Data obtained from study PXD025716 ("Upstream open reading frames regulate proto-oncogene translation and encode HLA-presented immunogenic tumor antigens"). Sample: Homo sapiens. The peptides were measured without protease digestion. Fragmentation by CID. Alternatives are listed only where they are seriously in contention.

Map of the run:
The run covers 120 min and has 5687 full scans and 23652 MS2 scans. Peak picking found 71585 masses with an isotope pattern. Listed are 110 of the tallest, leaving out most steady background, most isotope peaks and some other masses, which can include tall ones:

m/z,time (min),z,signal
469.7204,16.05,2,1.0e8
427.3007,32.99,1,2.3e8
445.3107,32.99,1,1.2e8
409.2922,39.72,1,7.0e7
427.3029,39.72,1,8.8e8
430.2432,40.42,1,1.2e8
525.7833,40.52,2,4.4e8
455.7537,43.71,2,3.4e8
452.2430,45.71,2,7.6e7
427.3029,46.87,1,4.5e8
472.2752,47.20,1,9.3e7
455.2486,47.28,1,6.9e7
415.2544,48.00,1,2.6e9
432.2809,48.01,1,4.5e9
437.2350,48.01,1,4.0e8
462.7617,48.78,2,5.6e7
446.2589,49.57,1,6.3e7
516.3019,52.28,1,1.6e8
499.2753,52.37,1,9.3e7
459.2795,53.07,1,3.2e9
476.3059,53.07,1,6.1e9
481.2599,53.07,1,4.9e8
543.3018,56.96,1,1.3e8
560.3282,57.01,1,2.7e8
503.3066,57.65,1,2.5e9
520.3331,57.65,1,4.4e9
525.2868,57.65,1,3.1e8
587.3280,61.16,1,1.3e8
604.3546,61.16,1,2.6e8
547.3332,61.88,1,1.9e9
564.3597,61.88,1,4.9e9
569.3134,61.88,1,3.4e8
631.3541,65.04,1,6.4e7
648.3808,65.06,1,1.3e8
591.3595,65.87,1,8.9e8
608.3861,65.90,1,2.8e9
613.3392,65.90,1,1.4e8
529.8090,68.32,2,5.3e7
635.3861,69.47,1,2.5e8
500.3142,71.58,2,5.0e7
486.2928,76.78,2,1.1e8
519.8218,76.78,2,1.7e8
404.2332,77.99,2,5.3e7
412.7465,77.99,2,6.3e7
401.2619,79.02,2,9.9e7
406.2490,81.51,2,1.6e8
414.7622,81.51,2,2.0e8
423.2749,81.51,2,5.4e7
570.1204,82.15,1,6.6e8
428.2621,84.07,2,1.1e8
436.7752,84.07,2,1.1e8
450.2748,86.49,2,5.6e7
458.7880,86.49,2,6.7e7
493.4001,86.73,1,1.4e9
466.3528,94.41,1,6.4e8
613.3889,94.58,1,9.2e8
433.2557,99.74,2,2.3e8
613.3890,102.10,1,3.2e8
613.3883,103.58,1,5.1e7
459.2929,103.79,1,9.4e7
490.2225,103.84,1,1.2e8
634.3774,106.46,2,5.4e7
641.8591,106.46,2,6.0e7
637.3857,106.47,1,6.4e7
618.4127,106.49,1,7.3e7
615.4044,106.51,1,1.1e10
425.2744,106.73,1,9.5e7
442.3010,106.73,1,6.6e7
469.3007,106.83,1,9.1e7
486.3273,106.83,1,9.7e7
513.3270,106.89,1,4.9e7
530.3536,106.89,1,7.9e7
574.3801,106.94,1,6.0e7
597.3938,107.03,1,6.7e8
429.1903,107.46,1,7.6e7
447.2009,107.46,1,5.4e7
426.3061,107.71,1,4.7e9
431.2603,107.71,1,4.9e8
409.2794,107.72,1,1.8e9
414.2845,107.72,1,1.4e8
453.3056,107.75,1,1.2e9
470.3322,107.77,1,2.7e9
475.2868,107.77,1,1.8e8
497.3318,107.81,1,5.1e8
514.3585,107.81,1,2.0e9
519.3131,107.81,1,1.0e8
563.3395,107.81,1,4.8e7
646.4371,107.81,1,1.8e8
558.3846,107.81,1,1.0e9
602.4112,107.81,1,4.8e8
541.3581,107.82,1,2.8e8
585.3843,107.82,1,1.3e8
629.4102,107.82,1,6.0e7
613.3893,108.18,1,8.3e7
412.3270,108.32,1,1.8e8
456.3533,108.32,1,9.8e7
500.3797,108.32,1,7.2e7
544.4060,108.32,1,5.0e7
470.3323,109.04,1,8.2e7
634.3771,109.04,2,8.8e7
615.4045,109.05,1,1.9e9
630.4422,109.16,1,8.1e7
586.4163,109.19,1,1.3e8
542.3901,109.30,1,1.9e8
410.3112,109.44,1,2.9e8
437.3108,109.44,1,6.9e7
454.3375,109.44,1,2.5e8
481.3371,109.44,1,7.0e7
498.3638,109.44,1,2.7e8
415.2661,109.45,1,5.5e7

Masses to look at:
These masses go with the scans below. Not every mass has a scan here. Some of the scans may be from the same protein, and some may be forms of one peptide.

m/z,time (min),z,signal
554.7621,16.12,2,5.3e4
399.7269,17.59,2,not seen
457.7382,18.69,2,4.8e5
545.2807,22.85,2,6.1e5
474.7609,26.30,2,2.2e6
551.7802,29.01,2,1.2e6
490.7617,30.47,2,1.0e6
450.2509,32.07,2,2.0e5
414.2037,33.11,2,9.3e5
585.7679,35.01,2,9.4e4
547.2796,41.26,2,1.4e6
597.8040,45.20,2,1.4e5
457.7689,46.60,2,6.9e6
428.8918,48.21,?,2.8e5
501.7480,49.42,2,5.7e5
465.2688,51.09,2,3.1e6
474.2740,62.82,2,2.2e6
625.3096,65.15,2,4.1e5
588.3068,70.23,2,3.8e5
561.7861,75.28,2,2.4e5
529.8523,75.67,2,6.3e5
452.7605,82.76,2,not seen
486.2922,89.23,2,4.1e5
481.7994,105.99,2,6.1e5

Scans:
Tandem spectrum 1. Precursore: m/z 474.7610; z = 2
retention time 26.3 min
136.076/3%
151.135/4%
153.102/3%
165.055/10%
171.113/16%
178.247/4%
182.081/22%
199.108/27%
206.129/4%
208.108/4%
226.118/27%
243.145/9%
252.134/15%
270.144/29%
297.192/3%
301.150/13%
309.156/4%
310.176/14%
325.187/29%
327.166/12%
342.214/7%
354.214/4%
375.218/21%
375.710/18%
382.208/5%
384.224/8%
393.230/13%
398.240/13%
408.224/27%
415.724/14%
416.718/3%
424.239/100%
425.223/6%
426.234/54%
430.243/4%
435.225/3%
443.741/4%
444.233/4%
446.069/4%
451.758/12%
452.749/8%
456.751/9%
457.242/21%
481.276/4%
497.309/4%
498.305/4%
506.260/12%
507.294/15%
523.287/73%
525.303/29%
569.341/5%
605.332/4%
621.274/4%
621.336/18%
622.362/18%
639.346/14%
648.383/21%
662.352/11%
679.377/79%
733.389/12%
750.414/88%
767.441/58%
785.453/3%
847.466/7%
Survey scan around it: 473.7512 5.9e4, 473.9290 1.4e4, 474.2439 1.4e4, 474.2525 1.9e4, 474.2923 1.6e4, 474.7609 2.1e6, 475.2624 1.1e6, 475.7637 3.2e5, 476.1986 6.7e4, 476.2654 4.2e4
Leading candidate: TPAGVVNKY, very strong, 99%
Assignments: {"182.081": "y1", "310.176": "y2", "523.287": "y4", "679.377": "y6", "750.414": "y7", "375.710": "y7++", "847.466": "y8", "424.239": "y8++", "199.108": "b2", "270.144": "b3", "327.166": "b4", "426.234": "b5", "525.303": "b6", "639.346": "b7", "767.441": "b8", "384.224": "b8++", "506.260": "y4-NH3", "605.332": "y5-NH3", "662.352": "y6-NH3", "733.389": "y7-NH3", "415.724": "y8-NH3++", "252.134": "b3-H2O", "309.156": "b4-H2O", "408.224": "b5-H2O", "507.294": "b6-H2O", "621.336": "b7-H2O", "375.218": "b8-H2O++", "171.113": "a2", "398.240": "a5", "497.309": "a6", "226.118": "int. PAG", "243.145": "int. NK", "325.187": "int. PAGV", "342.214": "int. VNK", "136.076": "immonium Y"}

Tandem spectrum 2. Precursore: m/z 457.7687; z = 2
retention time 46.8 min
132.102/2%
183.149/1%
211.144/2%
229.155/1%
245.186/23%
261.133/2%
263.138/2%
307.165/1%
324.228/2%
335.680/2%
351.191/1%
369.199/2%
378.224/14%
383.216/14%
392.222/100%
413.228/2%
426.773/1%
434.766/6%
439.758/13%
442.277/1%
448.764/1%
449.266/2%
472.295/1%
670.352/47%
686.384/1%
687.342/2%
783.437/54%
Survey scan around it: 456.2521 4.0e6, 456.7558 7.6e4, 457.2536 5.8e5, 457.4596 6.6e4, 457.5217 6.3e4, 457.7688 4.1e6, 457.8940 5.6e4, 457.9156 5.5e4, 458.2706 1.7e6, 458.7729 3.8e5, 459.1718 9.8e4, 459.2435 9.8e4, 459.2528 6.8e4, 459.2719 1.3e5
Leading candidate: SRDTPILL, moderate, 80%; alternatively something unlisted, very weak, 20%
Assignments: {"132.102": "y1", "245.186": "y2", "670.352": "b6", "335.680": "b6++", "783.437": "b7", "392.222": "b7++", "383.216": "b7-H2O++", "448.764": "precursor-H2O++", "183.149": "int. PI-CO", "211.144": "int. PI", "324.228": "int. PIL"}

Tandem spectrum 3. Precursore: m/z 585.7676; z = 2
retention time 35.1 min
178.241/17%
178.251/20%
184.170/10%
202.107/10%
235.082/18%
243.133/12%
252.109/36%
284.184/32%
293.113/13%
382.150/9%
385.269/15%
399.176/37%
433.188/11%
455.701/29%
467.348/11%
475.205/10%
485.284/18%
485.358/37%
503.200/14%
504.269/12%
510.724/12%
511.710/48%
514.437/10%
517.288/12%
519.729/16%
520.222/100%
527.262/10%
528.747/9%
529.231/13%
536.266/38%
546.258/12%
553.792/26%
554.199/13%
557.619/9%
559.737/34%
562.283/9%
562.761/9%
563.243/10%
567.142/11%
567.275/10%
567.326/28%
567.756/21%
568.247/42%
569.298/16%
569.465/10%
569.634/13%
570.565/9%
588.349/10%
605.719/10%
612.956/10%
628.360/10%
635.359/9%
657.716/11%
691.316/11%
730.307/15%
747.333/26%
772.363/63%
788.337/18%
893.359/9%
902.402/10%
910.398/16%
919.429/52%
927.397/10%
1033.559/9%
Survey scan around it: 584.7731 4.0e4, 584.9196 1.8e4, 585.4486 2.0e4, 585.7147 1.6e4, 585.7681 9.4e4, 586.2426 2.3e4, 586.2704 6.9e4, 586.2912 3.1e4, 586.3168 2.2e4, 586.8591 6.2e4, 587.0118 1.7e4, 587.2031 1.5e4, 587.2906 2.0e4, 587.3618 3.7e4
Leading candidate: NHFPNHYEL, very strong, 99%
Assignments: {"772.363": "y6", "919.429": "y7", "528.747": "y8++", "252.109": "b2", "399.176": "b3", "747.333": "b6", "910.398": "b7", "455.701": "b7++", "520.222": "b8++", "243.133": "y2-H2O", "902.402": "y7-NH3", "235.082": "b2-NH3", "382.150": "b3-NH3", "730.307": "b6-NH3", "511.710": "b8-NH3++", "293.113": "int. YE"}

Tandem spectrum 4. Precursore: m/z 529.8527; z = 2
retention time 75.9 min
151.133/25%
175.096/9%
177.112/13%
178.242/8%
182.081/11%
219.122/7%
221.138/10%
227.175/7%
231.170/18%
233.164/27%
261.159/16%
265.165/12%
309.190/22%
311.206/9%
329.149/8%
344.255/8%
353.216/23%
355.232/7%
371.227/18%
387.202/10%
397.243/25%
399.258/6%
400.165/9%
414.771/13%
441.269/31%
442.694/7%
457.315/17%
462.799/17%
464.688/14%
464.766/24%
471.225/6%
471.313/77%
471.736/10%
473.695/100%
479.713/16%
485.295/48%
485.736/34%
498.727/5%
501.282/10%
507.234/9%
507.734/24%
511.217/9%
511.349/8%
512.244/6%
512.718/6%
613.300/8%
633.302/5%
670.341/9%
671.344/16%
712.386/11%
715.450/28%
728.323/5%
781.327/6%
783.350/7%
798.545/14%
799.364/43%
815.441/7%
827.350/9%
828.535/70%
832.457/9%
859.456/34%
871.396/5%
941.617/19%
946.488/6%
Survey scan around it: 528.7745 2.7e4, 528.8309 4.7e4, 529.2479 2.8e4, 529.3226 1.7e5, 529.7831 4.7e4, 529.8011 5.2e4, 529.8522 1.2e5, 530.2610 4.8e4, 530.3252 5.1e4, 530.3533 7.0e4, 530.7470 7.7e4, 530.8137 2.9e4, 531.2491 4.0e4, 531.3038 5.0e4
Leading candidate: FLNKLVILV, very strong, 99%
Assignments: {"231.170": "y2", "344.255": "y3", "798.545": "y7", "261.159": "b2", "715.450": "b6", "828.535": "b7", "414.771": "b7++", "941.617": "b8", "471.313": "b8++", "462.799": "b8-NH3++", "233.164": "a2"}

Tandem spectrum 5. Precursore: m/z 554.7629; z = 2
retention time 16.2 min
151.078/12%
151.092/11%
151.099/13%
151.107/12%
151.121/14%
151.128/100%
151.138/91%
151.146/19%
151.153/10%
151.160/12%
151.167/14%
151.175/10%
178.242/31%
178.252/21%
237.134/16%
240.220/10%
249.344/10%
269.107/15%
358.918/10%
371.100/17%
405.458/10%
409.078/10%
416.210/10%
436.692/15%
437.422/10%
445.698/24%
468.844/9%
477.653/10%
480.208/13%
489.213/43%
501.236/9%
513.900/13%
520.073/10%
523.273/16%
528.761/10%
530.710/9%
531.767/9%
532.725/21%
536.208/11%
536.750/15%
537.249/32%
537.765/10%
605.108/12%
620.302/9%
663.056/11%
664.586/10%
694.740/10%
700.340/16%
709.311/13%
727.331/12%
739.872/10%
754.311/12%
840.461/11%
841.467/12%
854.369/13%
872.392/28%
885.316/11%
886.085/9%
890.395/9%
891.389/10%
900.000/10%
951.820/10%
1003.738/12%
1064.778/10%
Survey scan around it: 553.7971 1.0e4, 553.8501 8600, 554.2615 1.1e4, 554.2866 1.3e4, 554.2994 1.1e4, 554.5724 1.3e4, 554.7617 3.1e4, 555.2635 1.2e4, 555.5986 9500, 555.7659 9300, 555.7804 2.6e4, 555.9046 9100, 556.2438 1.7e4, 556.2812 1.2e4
Leading candidate: VHHDHTYSL, very strong, 98%
Assignments: {"620.302": "y5", "872.392": "y7", "436.692": "y7++", "237.134": "b2", "489.213": "b4", "727.331": "b6", "890.395": "b7", "445.698": "b7++", "854.369": "y7-H2O", "709.311": "b6-H2O", "480.208": "b8-H2O++"}

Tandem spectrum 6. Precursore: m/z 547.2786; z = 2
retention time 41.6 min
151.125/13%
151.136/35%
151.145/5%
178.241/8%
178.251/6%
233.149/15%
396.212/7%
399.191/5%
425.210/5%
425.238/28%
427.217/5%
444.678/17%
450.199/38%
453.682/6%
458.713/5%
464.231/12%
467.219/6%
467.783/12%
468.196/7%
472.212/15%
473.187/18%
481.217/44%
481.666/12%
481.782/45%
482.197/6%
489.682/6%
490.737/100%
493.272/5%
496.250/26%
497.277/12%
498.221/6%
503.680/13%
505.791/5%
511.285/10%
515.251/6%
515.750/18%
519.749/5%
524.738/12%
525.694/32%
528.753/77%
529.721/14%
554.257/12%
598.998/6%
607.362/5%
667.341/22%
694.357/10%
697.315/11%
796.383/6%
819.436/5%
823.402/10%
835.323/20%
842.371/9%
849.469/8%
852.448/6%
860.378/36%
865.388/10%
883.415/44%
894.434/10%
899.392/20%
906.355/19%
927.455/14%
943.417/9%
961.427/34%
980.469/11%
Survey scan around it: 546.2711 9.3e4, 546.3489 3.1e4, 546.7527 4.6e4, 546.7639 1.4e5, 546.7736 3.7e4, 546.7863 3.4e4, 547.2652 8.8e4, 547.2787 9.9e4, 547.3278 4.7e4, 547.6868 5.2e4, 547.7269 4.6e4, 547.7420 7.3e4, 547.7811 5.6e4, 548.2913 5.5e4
Leading candidate: LPSELERSY, very strong, 99%
Assignments: {"425.210": "y3", "554.257": "y4", "667.341": "y5", "796.383": "y6", "883.415": "y7", "980.469": "y8", "490.737": "y8++", "427.217": "b4"}
Another precursor seems to contribute: EHITSEYTL, 2+, precursor 546.76. Ions: y2 233.149, y3 396.212, b6 697.315, b7 860.378, b8 961.427

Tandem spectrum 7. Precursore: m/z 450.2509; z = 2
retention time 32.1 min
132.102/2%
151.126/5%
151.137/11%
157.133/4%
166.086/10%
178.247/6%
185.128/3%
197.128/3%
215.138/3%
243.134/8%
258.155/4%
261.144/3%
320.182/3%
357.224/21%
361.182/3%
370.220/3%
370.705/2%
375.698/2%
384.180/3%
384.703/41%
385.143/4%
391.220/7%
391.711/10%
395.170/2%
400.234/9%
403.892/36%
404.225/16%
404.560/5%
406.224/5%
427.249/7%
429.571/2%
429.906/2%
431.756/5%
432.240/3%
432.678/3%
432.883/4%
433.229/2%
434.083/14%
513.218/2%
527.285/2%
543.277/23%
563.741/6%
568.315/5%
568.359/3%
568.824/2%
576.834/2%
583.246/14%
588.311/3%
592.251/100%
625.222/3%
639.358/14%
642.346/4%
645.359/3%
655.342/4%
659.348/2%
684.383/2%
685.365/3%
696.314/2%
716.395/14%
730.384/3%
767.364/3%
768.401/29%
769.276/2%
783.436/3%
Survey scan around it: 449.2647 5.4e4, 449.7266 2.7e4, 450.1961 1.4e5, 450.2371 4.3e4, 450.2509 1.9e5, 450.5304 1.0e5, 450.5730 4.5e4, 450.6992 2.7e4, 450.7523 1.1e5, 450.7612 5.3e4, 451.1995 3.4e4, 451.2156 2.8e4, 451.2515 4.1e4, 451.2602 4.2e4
Leading candidate: TRVPGGAEL, very strong, 99%
Assignments: {"132.102": "y1", "261.144": "y2", "543.277": "y6", "642.346": "y7", "258.155": "b2", "357.224": "b3", "568.315": "b6", "639.358": "b7", "320.182": "b7++", "768.401": "b8", "384.703": "b8++", "243.134": "y2-H2O", "375.698": "b8-H2O++"}
Another precursor seems to contribute: ALADGVQKV, 2+, precursor 450.76. Ions: b2 185.128, b6 527.285, y6 645.359, b7 655.342, y7 716.395, b8 783.436

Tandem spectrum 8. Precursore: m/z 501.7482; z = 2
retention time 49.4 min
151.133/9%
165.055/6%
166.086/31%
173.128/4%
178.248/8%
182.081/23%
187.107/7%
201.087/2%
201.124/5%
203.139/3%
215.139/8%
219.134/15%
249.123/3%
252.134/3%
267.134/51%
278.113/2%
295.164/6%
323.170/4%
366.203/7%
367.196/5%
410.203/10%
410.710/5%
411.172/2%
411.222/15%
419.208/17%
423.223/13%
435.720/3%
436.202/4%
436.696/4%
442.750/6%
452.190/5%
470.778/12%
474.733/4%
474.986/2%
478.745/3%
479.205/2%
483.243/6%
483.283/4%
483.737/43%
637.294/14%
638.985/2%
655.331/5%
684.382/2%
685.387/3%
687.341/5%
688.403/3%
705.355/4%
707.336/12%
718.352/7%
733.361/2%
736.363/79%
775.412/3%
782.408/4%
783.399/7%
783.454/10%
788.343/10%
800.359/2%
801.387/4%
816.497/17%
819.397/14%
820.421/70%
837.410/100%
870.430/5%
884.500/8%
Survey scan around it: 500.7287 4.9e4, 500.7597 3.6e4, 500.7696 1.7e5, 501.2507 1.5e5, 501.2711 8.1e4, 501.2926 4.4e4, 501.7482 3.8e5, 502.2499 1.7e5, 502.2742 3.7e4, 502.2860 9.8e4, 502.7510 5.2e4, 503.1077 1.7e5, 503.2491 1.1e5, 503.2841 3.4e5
Leading candidate: EPAPNQVTF, very strong, 98%
Assignments: {"166.086": "y1", "267.134": "y2", "366.203": "y3", "705.355": "y6", "637.294": "b6", "736.363": "b7", "837.410": "b8", "249.123": "y2-H2O", "687.341": "y6-H2O", "718.352": "b7-H2O", "819.397": "b8-H2O", "173.128": "int. VT-CO", "201.124": "int. VT"}

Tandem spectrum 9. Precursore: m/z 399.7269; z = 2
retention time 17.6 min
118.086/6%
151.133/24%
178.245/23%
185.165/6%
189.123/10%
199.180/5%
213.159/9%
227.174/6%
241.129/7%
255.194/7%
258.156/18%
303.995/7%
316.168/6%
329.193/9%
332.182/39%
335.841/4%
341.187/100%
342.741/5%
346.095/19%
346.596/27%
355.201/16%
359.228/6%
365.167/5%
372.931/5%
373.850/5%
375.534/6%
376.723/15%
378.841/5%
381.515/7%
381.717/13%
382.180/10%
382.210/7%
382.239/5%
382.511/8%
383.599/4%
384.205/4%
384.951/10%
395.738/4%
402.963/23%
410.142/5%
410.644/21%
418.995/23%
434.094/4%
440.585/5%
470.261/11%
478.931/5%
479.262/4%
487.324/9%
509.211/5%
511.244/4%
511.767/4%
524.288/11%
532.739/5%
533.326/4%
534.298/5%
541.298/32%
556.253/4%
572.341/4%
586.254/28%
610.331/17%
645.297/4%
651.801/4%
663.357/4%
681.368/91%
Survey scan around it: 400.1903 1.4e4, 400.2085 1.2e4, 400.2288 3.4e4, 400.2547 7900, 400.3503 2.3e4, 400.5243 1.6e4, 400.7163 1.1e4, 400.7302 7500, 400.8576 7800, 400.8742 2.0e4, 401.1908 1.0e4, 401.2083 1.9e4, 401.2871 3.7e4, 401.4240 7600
Leading candidate: TRAPPSAV, very strong, 98%
Assignments: {"118.086": "y1", "189.123": "y2", "470.261": "y5", "541.298": "y6", "258.156": "b2", "329.193": "b3", "610.331": "b6", "681.368": "b7", "341.187": "b7++", "355.201": "y4-H2O", "241.129": "b2-NH3", "663.357": "b7-H2O", "332.182": "b7-H2O++"}

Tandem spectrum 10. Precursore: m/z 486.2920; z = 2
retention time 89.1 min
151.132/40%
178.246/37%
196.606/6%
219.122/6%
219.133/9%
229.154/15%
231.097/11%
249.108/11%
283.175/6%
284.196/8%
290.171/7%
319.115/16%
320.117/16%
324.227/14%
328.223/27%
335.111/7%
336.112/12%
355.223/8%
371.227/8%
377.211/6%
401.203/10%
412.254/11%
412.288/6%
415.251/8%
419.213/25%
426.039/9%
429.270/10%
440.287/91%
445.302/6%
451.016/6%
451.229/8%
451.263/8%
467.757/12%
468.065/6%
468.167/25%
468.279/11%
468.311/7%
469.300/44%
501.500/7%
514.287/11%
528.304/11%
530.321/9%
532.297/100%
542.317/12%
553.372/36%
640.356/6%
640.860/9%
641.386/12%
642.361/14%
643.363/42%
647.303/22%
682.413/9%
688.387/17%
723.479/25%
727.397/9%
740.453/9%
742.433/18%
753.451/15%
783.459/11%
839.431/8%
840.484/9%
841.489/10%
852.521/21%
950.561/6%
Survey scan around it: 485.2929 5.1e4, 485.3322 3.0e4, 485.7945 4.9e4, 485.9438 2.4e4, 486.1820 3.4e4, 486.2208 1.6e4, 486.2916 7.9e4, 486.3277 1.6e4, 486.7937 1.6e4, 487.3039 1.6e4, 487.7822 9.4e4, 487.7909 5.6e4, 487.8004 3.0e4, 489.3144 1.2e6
Leading candidate: GLLGVLGIET, very strong, 99%
Assignments: {"249.108": "y2", "419.213": "y4", "532.297": "y5", "688.387": "y7", "284.196": "b3", "440.287": "b5", "553.372": "b6", "723.479": "b8", "852.521": "b9", "231.097": "y2-H2O", "401.203": "y4-H2O", "514.287": "y5-H2O", "783.459": "y8-H2O", "412.288": "a5"}

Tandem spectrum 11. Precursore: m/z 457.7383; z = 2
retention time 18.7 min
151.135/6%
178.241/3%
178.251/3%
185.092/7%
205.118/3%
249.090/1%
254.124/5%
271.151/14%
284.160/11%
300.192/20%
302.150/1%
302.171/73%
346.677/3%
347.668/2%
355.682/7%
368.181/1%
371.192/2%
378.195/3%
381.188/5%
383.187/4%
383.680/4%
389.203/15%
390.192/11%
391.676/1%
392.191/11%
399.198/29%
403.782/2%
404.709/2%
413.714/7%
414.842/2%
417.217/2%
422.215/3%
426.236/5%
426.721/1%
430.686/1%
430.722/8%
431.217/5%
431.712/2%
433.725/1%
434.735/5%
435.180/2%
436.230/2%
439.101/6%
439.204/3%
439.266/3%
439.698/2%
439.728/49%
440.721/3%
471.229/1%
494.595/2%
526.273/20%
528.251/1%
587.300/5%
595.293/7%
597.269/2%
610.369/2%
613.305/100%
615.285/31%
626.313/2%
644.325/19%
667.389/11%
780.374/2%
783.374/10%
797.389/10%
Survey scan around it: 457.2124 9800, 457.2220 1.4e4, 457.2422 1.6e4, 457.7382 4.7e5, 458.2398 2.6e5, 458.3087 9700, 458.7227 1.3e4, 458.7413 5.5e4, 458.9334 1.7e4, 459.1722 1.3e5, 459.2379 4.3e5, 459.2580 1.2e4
Leading candidate: NRGPTSPSV, very strong, 99%
Assignments: {"205.118": "y2", "302.171": "y3", "389.203": "y4", "587.300": "y6", "644.325": "y7", "271.151": "b2", "526.273": "b5", "613.305": "b6", "355.682": "b7++", "797.389": "b8", "399.198": "b8++", "284.160": "y3-H2O", "371.192": "y4-H2O", "626.313": "y7-H2O", "254.124": "b2-NH3", "595.293": "b6-H2O", "346.677": "b7-H2O++", "390.192": "b8-H2O++", "185.092": "int. SP"}

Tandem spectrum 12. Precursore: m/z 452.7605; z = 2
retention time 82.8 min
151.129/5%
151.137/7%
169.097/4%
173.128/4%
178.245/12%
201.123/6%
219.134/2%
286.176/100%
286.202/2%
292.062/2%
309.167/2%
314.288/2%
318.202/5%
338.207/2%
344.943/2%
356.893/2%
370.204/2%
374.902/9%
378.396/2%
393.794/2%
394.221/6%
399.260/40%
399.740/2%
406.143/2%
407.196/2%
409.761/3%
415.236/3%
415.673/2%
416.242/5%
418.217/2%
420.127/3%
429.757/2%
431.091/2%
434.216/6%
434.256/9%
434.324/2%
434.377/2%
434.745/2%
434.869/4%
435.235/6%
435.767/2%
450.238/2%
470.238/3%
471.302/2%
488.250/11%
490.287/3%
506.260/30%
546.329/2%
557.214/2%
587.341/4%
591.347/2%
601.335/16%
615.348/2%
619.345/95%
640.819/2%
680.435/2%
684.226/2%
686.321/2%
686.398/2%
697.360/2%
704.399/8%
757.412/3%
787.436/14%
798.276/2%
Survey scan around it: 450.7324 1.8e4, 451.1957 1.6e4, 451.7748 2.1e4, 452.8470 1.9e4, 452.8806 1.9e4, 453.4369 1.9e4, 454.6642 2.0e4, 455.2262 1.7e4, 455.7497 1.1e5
Leading candidate: SLASFIPAV, very strong, 99%
Assignments: {"286.176": "y3", "399.260": "y4", "546.329": "y5", "704.399": "y7", "201.123": "b2", "506.260": "b5", "619.345": "b6", "787.436": "b8", "615.348": "y6-H2O", "488.250": "b5-H2O", "601.335": "b6-H2O", "173.128": "a2", "591.347": "a6", "169.097": "int. PA"}

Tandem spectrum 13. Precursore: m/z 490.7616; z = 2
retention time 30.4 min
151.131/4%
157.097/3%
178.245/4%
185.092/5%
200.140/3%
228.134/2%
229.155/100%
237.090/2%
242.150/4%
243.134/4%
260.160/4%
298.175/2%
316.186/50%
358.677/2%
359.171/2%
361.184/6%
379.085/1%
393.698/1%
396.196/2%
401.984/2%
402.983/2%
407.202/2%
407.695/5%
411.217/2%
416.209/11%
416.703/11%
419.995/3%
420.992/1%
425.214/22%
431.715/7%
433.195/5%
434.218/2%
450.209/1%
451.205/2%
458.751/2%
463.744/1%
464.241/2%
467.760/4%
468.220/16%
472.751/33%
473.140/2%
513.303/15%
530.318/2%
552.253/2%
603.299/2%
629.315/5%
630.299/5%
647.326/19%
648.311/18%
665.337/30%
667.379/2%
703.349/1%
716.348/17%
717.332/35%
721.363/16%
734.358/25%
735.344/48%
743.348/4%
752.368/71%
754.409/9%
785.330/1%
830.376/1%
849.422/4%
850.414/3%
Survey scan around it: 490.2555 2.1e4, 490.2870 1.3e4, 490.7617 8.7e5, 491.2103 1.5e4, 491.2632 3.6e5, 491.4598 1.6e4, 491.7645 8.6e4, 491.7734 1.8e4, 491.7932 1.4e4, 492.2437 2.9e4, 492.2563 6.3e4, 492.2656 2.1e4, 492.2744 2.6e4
Leading candidate: QGQHTISPL, very strong, 99%
Assignments: {"229.155": "y2", "316.186": "y3", "530.318": "y5", "667.379": "y6", "451.205": "b4", "552.253": "b5", "665.337": "b6", "752.368": "b7", "849.422": "b8", "425.214": "b8++", "298.175": "y3-H2O", "433.195": "b4-H2O", "647.326": "b6-H2O", "648.311": "b6-NH3", "734.358": "b7-H2O", "735.344": "b7-NH3", "416.209": "b8-H2O++", "416.703": "b8-NH3++", "157.097": "int. SP-CO", "185.092": "int. SP"}

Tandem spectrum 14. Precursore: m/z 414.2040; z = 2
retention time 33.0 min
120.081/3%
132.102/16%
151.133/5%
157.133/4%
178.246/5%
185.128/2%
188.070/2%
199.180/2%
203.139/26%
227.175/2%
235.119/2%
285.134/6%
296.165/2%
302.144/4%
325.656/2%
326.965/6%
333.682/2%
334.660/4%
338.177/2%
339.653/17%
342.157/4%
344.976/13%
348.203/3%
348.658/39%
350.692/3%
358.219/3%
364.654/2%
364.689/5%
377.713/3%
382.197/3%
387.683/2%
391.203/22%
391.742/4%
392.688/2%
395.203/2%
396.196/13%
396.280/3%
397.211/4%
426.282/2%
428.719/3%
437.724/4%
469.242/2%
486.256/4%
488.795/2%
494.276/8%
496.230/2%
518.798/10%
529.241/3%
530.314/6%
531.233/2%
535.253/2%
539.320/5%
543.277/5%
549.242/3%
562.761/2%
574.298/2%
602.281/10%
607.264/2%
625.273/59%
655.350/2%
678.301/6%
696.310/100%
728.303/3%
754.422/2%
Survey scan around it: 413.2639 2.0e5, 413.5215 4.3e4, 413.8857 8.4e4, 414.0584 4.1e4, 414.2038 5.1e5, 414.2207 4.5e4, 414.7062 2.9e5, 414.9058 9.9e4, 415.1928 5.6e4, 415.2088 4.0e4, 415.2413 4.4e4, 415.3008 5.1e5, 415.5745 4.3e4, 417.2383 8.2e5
Leading candidate: FHGPGEAL, very strong, 98%
Assignments: {"132.102": "y1", "203.139": "y2", "486.256": "y5", "543.277": "y6", "285.134": "b2", "342.157": "b3", "496.230": "b5", "625.273": "b6", "696.310": "b7", "348.658": "b7++", "185.128": "y2-H2O", "607.264": "b6-H2O", "678.301": "b7-H2O", "339.653": "b7-H2O++", "120.081": "immonium F"}

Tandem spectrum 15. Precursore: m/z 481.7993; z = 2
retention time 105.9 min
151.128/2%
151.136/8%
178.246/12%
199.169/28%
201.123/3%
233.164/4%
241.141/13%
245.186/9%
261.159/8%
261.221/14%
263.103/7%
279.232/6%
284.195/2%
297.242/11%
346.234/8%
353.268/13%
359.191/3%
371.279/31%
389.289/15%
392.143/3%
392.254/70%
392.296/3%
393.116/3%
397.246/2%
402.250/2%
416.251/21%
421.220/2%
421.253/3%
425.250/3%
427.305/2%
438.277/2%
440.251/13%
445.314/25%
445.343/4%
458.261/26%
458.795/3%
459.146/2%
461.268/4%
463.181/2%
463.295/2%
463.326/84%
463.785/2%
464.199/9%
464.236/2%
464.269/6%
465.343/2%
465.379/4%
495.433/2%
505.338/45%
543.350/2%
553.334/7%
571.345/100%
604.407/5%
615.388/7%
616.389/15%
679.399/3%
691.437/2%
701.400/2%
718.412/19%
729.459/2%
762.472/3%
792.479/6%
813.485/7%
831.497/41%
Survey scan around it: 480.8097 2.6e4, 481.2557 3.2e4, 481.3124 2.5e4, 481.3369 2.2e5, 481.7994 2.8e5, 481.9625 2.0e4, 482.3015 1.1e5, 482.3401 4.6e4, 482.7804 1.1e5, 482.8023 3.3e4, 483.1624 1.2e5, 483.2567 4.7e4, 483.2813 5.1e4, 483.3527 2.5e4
Leading candidate: SLASVIFLL, very strong, 99%
Assignments: {"245.186": "y2", "392.254": "y3", "505.338": "y4", "604.407": "y5", "691.437": "y6", "762.472": "y7", "201.123": "b2", "359.191": "b4", "458.261": "b5", "571.345": "b6", "718.412": "b7", "831.497": "b8", "440.251": "b5-H2O", "553.334": "b6-H2O", "813.485": "b8-H2O", "543.350": "a6", "233.164": "int. IF-CO", "261.159": "int. IF"}

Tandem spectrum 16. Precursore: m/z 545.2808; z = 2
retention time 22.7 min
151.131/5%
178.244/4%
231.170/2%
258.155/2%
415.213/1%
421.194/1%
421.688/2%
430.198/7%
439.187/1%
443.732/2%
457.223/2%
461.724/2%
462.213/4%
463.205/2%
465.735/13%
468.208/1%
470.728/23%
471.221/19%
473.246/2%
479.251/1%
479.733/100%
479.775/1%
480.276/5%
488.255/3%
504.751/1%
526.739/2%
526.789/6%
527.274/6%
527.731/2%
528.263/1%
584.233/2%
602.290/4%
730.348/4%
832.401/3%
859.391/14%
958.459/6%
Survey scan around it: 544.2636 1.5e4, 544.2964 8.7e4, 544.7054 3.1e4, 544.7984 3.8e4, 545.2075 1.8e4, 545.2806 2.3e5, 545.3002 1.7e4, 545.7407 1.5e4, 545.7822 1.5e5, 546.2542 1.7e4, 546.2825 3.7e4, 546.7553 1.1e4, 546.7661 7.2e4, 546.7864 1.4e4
Leading candidate: TRSQEQEVL, very strong, 99%
Assignments: {"231.170": "y2", "832.401": "y7", "258.155": "b2", "473.246": "b4", "602.290": "b5", "730.348": "b6", "859.391": "b7", "430.198": "b7++", "958.459": "b8", "479.733": "b8++", "421.194": "b7-H2O++", "421.688": "b7-NH3++", "470.728": "b8-H2O++", "471.221": "b8-NH3++"}

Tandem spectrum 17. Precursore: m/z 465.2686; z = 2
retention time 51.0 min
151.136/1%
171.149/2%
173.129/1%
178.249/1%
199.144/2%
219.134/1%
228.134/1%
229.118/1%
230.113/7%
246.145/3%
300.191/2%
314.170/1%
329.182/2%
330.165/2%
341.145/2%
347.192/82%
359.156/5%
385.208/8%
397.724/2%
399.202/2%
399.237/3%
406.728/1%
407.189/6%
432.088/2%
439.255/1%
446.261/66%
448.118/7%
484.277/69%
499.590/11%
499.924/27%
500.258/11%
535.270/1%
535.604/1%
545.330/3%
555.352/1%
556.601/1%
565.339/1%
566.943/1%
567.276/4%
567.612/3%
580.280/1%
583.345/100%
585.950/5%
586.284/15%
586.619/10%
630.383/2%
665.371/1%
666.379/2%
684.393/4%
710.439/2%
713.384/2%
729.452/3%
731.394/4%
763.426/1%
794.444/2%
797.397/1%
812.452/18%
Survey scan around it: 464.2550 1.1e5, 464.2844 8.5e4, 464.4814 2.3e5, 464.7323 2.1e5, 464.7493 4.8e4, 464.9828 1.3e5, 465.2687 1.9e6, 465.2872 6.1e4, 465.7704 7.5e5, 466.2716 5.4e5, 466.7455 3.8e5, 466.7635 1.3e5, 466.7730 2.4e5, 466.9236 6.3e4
Leading candidate: VVDAVVTQV, very strong, 99%
Assignments: {"246.145": "y2", "347.192": "y3", "446.261": "y4", "545.330": "y5", "731.394": "y7", "199.144": "b2", "314.170": "b3", "385.208": "b4", "484.277": "b5", "583.345": "b6", "684.393": "b7", "812.452": "b8", "228.134": "y2-H2O", "229.118": "y2-NH3", "329.182": "y3-H2O", "330.165": "y3-NH3", "713.384": "y7-H2O", "565.339": "b6-H2O", "666.379": "b7-H2O", "794.444": "b8-H2O", "171.149": "a2", "555.352": "a6", "230.113": "int. TQ", "300.191": "int. VVT"}

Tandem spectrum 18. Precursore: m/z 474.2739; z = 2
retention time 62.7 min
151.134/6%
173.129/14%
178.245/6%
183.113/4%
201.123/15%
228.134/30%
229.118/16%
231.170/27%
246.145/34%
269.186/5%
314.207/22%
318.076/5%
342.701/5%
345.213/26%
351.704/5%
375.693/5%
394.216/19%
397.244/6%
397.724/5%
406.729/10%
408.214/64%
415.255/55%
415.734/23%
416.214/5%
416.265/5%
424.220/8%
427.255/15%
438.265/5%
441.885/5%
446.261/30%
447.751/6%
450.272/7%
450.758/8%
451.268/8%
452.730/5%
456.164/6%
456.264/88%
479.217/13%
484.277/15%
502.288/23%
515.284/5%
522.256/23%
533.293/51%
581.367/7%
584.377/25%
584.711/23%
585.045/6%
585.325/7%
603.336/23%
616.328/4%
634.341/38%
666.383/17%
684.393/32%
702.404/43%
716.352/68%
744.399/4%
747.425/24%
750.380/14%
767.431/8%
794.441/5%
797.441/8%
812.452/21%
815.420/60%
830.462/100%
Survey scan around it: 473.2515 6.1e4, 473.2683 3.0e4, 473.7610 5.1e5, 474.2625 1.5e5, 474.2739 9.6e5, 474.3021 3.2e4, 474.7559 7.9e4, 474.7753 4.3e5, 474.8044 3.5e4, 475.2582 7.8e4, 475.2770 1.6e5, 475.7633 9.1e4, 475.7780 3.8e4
Leading candidate: SLLTSTVQV, very strong, 99%
Assignments: {"246.145": "y2", "345.213": "y3", "446.261": "y4", "533.293": "y5", "634.341": "y6", "747.425": "y7", "201.123": "b2", "314.207": "b3", "415.255": "b4", "502.288": "b5", "603.336": "b6", "702.404": "b7", "830.462": "b8", "228.134": "y2-H2O", "229.118": "y2-NH3", "515.284": "y5-H2O", "616.328": "y6-H2O", "183.113": "b2-H2O", "397.244": "b4-H2O", "484.277": "b5-H2O", "585.325": "b6-H2O", "684.393": "b7-H2O", "812.452": "b8-H2O", "173.129": "a2", "416.214": "int. STVQ"}

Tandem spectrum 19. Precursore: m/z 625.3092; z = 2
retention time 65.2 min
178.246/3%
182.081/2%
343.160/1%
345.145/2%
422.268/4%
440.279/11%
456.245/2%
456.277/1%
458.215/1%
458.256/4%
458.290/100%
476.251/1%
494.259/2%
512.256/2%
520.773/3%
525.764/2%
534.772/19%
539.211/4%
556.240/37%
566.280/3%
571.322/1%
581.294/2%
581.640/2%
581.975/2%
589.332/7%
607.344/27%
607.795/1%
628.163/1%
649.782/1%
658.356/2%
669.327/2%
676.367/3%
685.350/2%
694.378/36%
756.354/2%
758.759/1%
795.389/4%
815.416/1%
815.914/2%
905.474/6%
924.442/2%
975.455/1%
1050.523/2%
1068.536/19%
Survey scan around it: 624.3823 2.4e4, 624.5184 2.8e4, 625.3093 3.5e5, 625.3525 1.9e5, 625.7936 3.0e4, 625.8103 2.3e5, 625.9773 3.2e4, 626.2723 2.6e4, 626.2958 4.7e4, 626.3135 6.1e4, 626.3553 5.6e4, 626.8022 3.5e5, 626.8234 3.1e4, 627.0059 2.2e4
Leading candidate: EPVPASIPNYY, very strong, 99%
Assignments: {"182.081": "y1", "345.145": "y2", "556.240": "y4", "669.327": "y5", "756.354": "y6", "924.442": "y8", "494.259": "b5", "581.294": "b6", "694.378": "b7", "905.474": "b9", "1068.536": "b10", "539.211": "y4-NH3", "476.251": "b5-H2O", "676.367": "b7-H2O", "1050.523": "b10-H2O"}

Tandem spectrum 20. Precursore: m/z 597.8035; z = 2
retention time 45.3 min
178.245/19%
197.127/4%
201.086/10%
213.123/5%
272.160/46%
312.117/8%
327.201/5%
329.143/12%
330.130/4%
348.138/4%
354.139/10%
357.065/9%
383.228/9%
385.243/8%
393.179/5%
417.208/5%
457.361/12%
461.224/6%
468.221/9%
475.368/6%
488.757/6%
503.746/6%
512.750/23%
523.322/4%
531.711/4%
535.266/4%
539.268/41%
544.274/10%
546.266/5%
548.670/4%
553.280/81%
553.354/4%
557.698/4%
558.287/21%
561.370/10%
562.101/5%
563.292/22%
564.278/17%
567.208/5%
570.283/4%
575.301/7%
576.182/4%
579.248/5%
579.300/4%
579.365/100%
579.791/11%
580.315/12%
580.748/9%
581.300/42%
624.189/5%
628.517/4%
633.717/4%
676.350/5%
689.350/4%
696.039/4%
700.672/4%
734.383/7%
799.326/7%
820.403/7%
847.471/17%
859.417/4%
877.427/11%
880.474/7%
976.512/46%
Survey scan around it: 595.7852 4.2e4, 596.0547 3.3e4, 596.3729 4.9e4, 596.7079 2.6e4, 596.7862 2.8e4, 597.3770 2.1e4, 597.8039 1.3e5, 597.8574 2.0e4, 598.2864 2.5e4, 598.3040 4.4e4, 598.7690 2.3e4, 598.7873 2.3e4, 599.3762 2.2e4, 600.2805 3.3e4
Leading candidate: GLFGGSSKIEEA, very strong, 99%
Assignments: {"348.138": "y3", "461.224": "y4", "676.350": "y6", "820.403": "y8", "877.427": "y9", "512.750": "y10++", "734.383": "b8", "847.471": "b9", "976.512": "b10", "488.757": "b10++", "553.280": "b11++", "201.086": "y2-H2O", "330.130": "y3-H2O", "859.417": "y9-H2O", "503.746": "y10-H2O++", "544.274": "b11-H2O++"}

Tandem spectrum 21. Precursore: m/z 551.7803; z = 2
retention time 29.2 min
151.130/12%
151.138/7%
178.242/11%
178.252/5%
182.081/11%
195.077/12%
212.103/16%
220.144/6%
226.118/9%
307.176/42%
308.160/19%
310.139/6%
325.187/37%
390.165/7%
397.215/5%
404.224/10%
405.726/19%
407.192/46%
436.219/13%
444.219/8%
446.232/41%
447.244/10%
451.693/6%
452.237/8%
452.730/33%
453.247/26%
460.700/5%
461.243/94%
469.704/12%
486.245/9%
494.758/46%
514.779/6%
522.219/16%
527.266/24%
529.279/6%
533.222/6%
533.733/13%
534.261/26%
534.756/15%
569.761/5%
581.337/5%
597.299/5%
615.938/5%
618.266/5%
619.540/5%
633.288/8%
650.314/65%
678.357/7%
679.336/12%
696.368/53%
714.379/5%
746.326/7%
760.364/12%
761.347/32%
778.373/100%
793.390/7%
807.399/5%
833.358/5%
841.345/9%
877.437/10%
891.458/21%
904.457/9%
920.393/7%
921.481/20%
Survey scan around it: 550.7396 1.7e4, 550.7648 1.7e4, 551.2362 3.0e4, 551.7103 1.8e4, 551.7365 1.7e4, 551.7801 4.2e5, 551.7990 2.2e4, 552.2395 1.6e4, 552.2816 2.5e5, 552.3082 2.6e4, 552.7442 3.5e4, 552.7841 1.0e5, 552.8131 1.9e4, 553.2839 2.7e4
Leading candidate: NPLQKDPQY, very strong, 99%
Assignments: {"182.081": "y1", "310.139": "y2", "407.192": "y3", "522.219": "y4", "650.314": "y5", "778.373": "y6", "891.458": "y7", "446.232": "y7++", "494.758": "y8++", "212.103": "b2", "325.187": "b3", "453.247": "b4", "581.337": "b5", "696.368": "b6", "397.215": "b7++", "921.481": "b8", "461.243": "b8++", "390.165": "y3-NH3", "633.288": "y5-NH3", "760.364": "y6-H2O", "761.347": "y6-NH3", "486.245": "y8-NH3++", "195.077": "b2-NH3", "307.176": "b3-H2O", "308.160": "b3-NH3", "436.219": "b4-NH3", "678.357": "b6-H2O", "679.336": "b6-NH3", "904.457": "b8-NH3", "452.237": "b8-H2O++", "452.730": "b8-NH3++", "226.118": "int. PQ"}
Another precursor seems to contribute: YPGYHQSSY, 2+, precursor 551.24. Ions: b5 618.266, b6 746.326, b7 833.358, y7 841.345, b8 920.393

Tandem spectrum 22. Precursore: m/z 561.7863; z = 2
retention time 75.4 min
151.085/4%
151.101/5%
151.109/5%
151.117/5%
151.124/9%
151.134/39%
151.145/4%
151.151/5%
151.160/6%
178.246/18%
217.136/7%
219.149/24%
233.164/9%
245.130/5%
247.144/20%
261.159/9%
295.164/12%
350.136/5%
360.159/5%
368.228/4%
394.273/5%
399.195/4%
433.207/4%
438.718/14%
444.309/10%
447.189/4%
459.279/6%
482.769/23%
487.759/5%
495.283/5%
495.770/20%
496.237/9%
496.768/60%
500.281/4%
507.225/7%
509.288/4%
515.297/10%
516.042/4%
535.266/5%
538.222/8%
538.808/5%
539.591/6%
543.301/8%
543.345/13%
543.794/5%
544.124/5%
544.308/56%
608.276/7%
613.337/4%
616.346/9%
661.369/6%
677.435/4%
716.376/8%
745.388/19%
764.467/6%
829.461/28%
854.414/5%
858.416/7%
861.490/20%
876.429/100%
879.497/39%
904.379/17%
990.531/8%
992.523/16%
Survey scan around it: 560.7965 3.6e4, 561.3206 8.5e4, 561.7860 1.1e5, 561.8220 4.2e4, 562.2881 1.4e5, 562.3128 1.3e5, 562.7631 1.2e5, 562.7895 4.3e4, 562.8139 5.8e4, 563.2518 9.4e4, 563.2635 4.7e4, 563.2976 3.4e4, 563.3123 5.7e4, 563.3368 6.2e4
Leading candidate: FVMETFVHL, very strong, 99%
Assignments: {"368.228": "y3", "515.297": "y4", "616.346": "y5", "745.388": "y6", "876.429": "y7", "438.718": "y7++", "247.144": "b2", "507.225": "b4", "608.276": "b5", "854.414": "b7", "496.237": "b8++", "858.416": "y7-H2O", "219.149": "a2"}
Another precursor seems to contribute: MLDSLRIYL, 2+, precursor 562.31. Ions: b2 245.130, y2 295.164, b3 360.159, b4 447.189, y5 677.435, b6 716.376, y6 764.467, b7 829.461, y7 879.497, b8 992.523

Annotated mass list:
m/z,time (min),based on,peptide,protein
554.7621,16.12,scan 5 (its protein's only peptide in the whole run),VHHDHTYSL,CREB3 (rests on one peptide)
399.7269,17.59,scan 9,TRAPPSAV,PYURF
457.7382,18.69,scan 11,NRGPTSPSV,TRIM33
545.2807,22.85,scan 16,TRSQEQEVL,ACIN1
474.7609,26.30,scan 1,TPAGVVNKY,DHCR7
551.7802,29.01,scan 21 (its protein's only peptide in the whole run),NPLQKDPQY,PPP1R7 (rests on one peptide)
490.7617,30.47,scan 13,QGQHTISPL,PCBP1
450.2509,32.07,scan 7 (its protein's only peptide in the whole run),TRVPGGAEL,MTMR3 (rests on one peptide)
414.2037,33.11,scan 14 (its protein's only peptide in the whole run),FHGPGEAL,F8A1 (rests on one peptide)
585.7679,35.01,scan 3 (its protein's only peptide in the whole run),NHFPNHYEL,TTLL1 (rests on one peptide)
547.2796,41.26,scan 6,LPSELERSY,CUL1
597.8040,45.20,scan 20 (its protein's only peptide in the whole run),GLFGGSSKIEEA,NAPA (rests on one peptide)
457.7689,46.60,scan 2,SRDTPILL (uncertain),"SP110, if the peptide is right"
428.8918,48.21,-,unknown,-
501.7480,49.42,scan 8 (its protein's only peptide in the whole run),EPAPNQVTF,UBR3 (rests on one peptide)
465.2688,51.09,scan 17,VVDAVVTQV,POLR2G
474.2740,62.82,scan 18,SLLTSTVQV,SP110
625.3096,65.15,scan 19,EPVPASIPNYY,TRIM33
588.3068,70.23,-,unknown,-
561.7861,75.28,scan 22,FVMETFVHL,TMEM147
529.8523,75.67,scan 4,FLNKLVILV,INPP5D
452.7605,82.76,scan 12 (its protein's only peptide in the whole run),SLASFIPAV,HAUS1 (rests on one peptide)
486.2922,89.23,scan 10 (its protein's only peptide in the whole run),GLLGVLGIET,EHBP1L1 (rests on one peptide)
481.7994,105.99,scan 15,SLASVIFLL,DHCR7

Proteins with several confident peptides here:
- Scans 1 and 15: 2 peptides of 7-dehydrocholesterol reductase (DHCR7, Q9UBM7). These scans cover residues 39-47 and 135-143 of its 475 residues.
- Scans 11 and 19: 2 peptides of E3 ubiquitin-protein ligase TRIM33 (TRIM33, Q9UPN9). These scans cover residues 654-662 and 984-994 of its 1127 residues.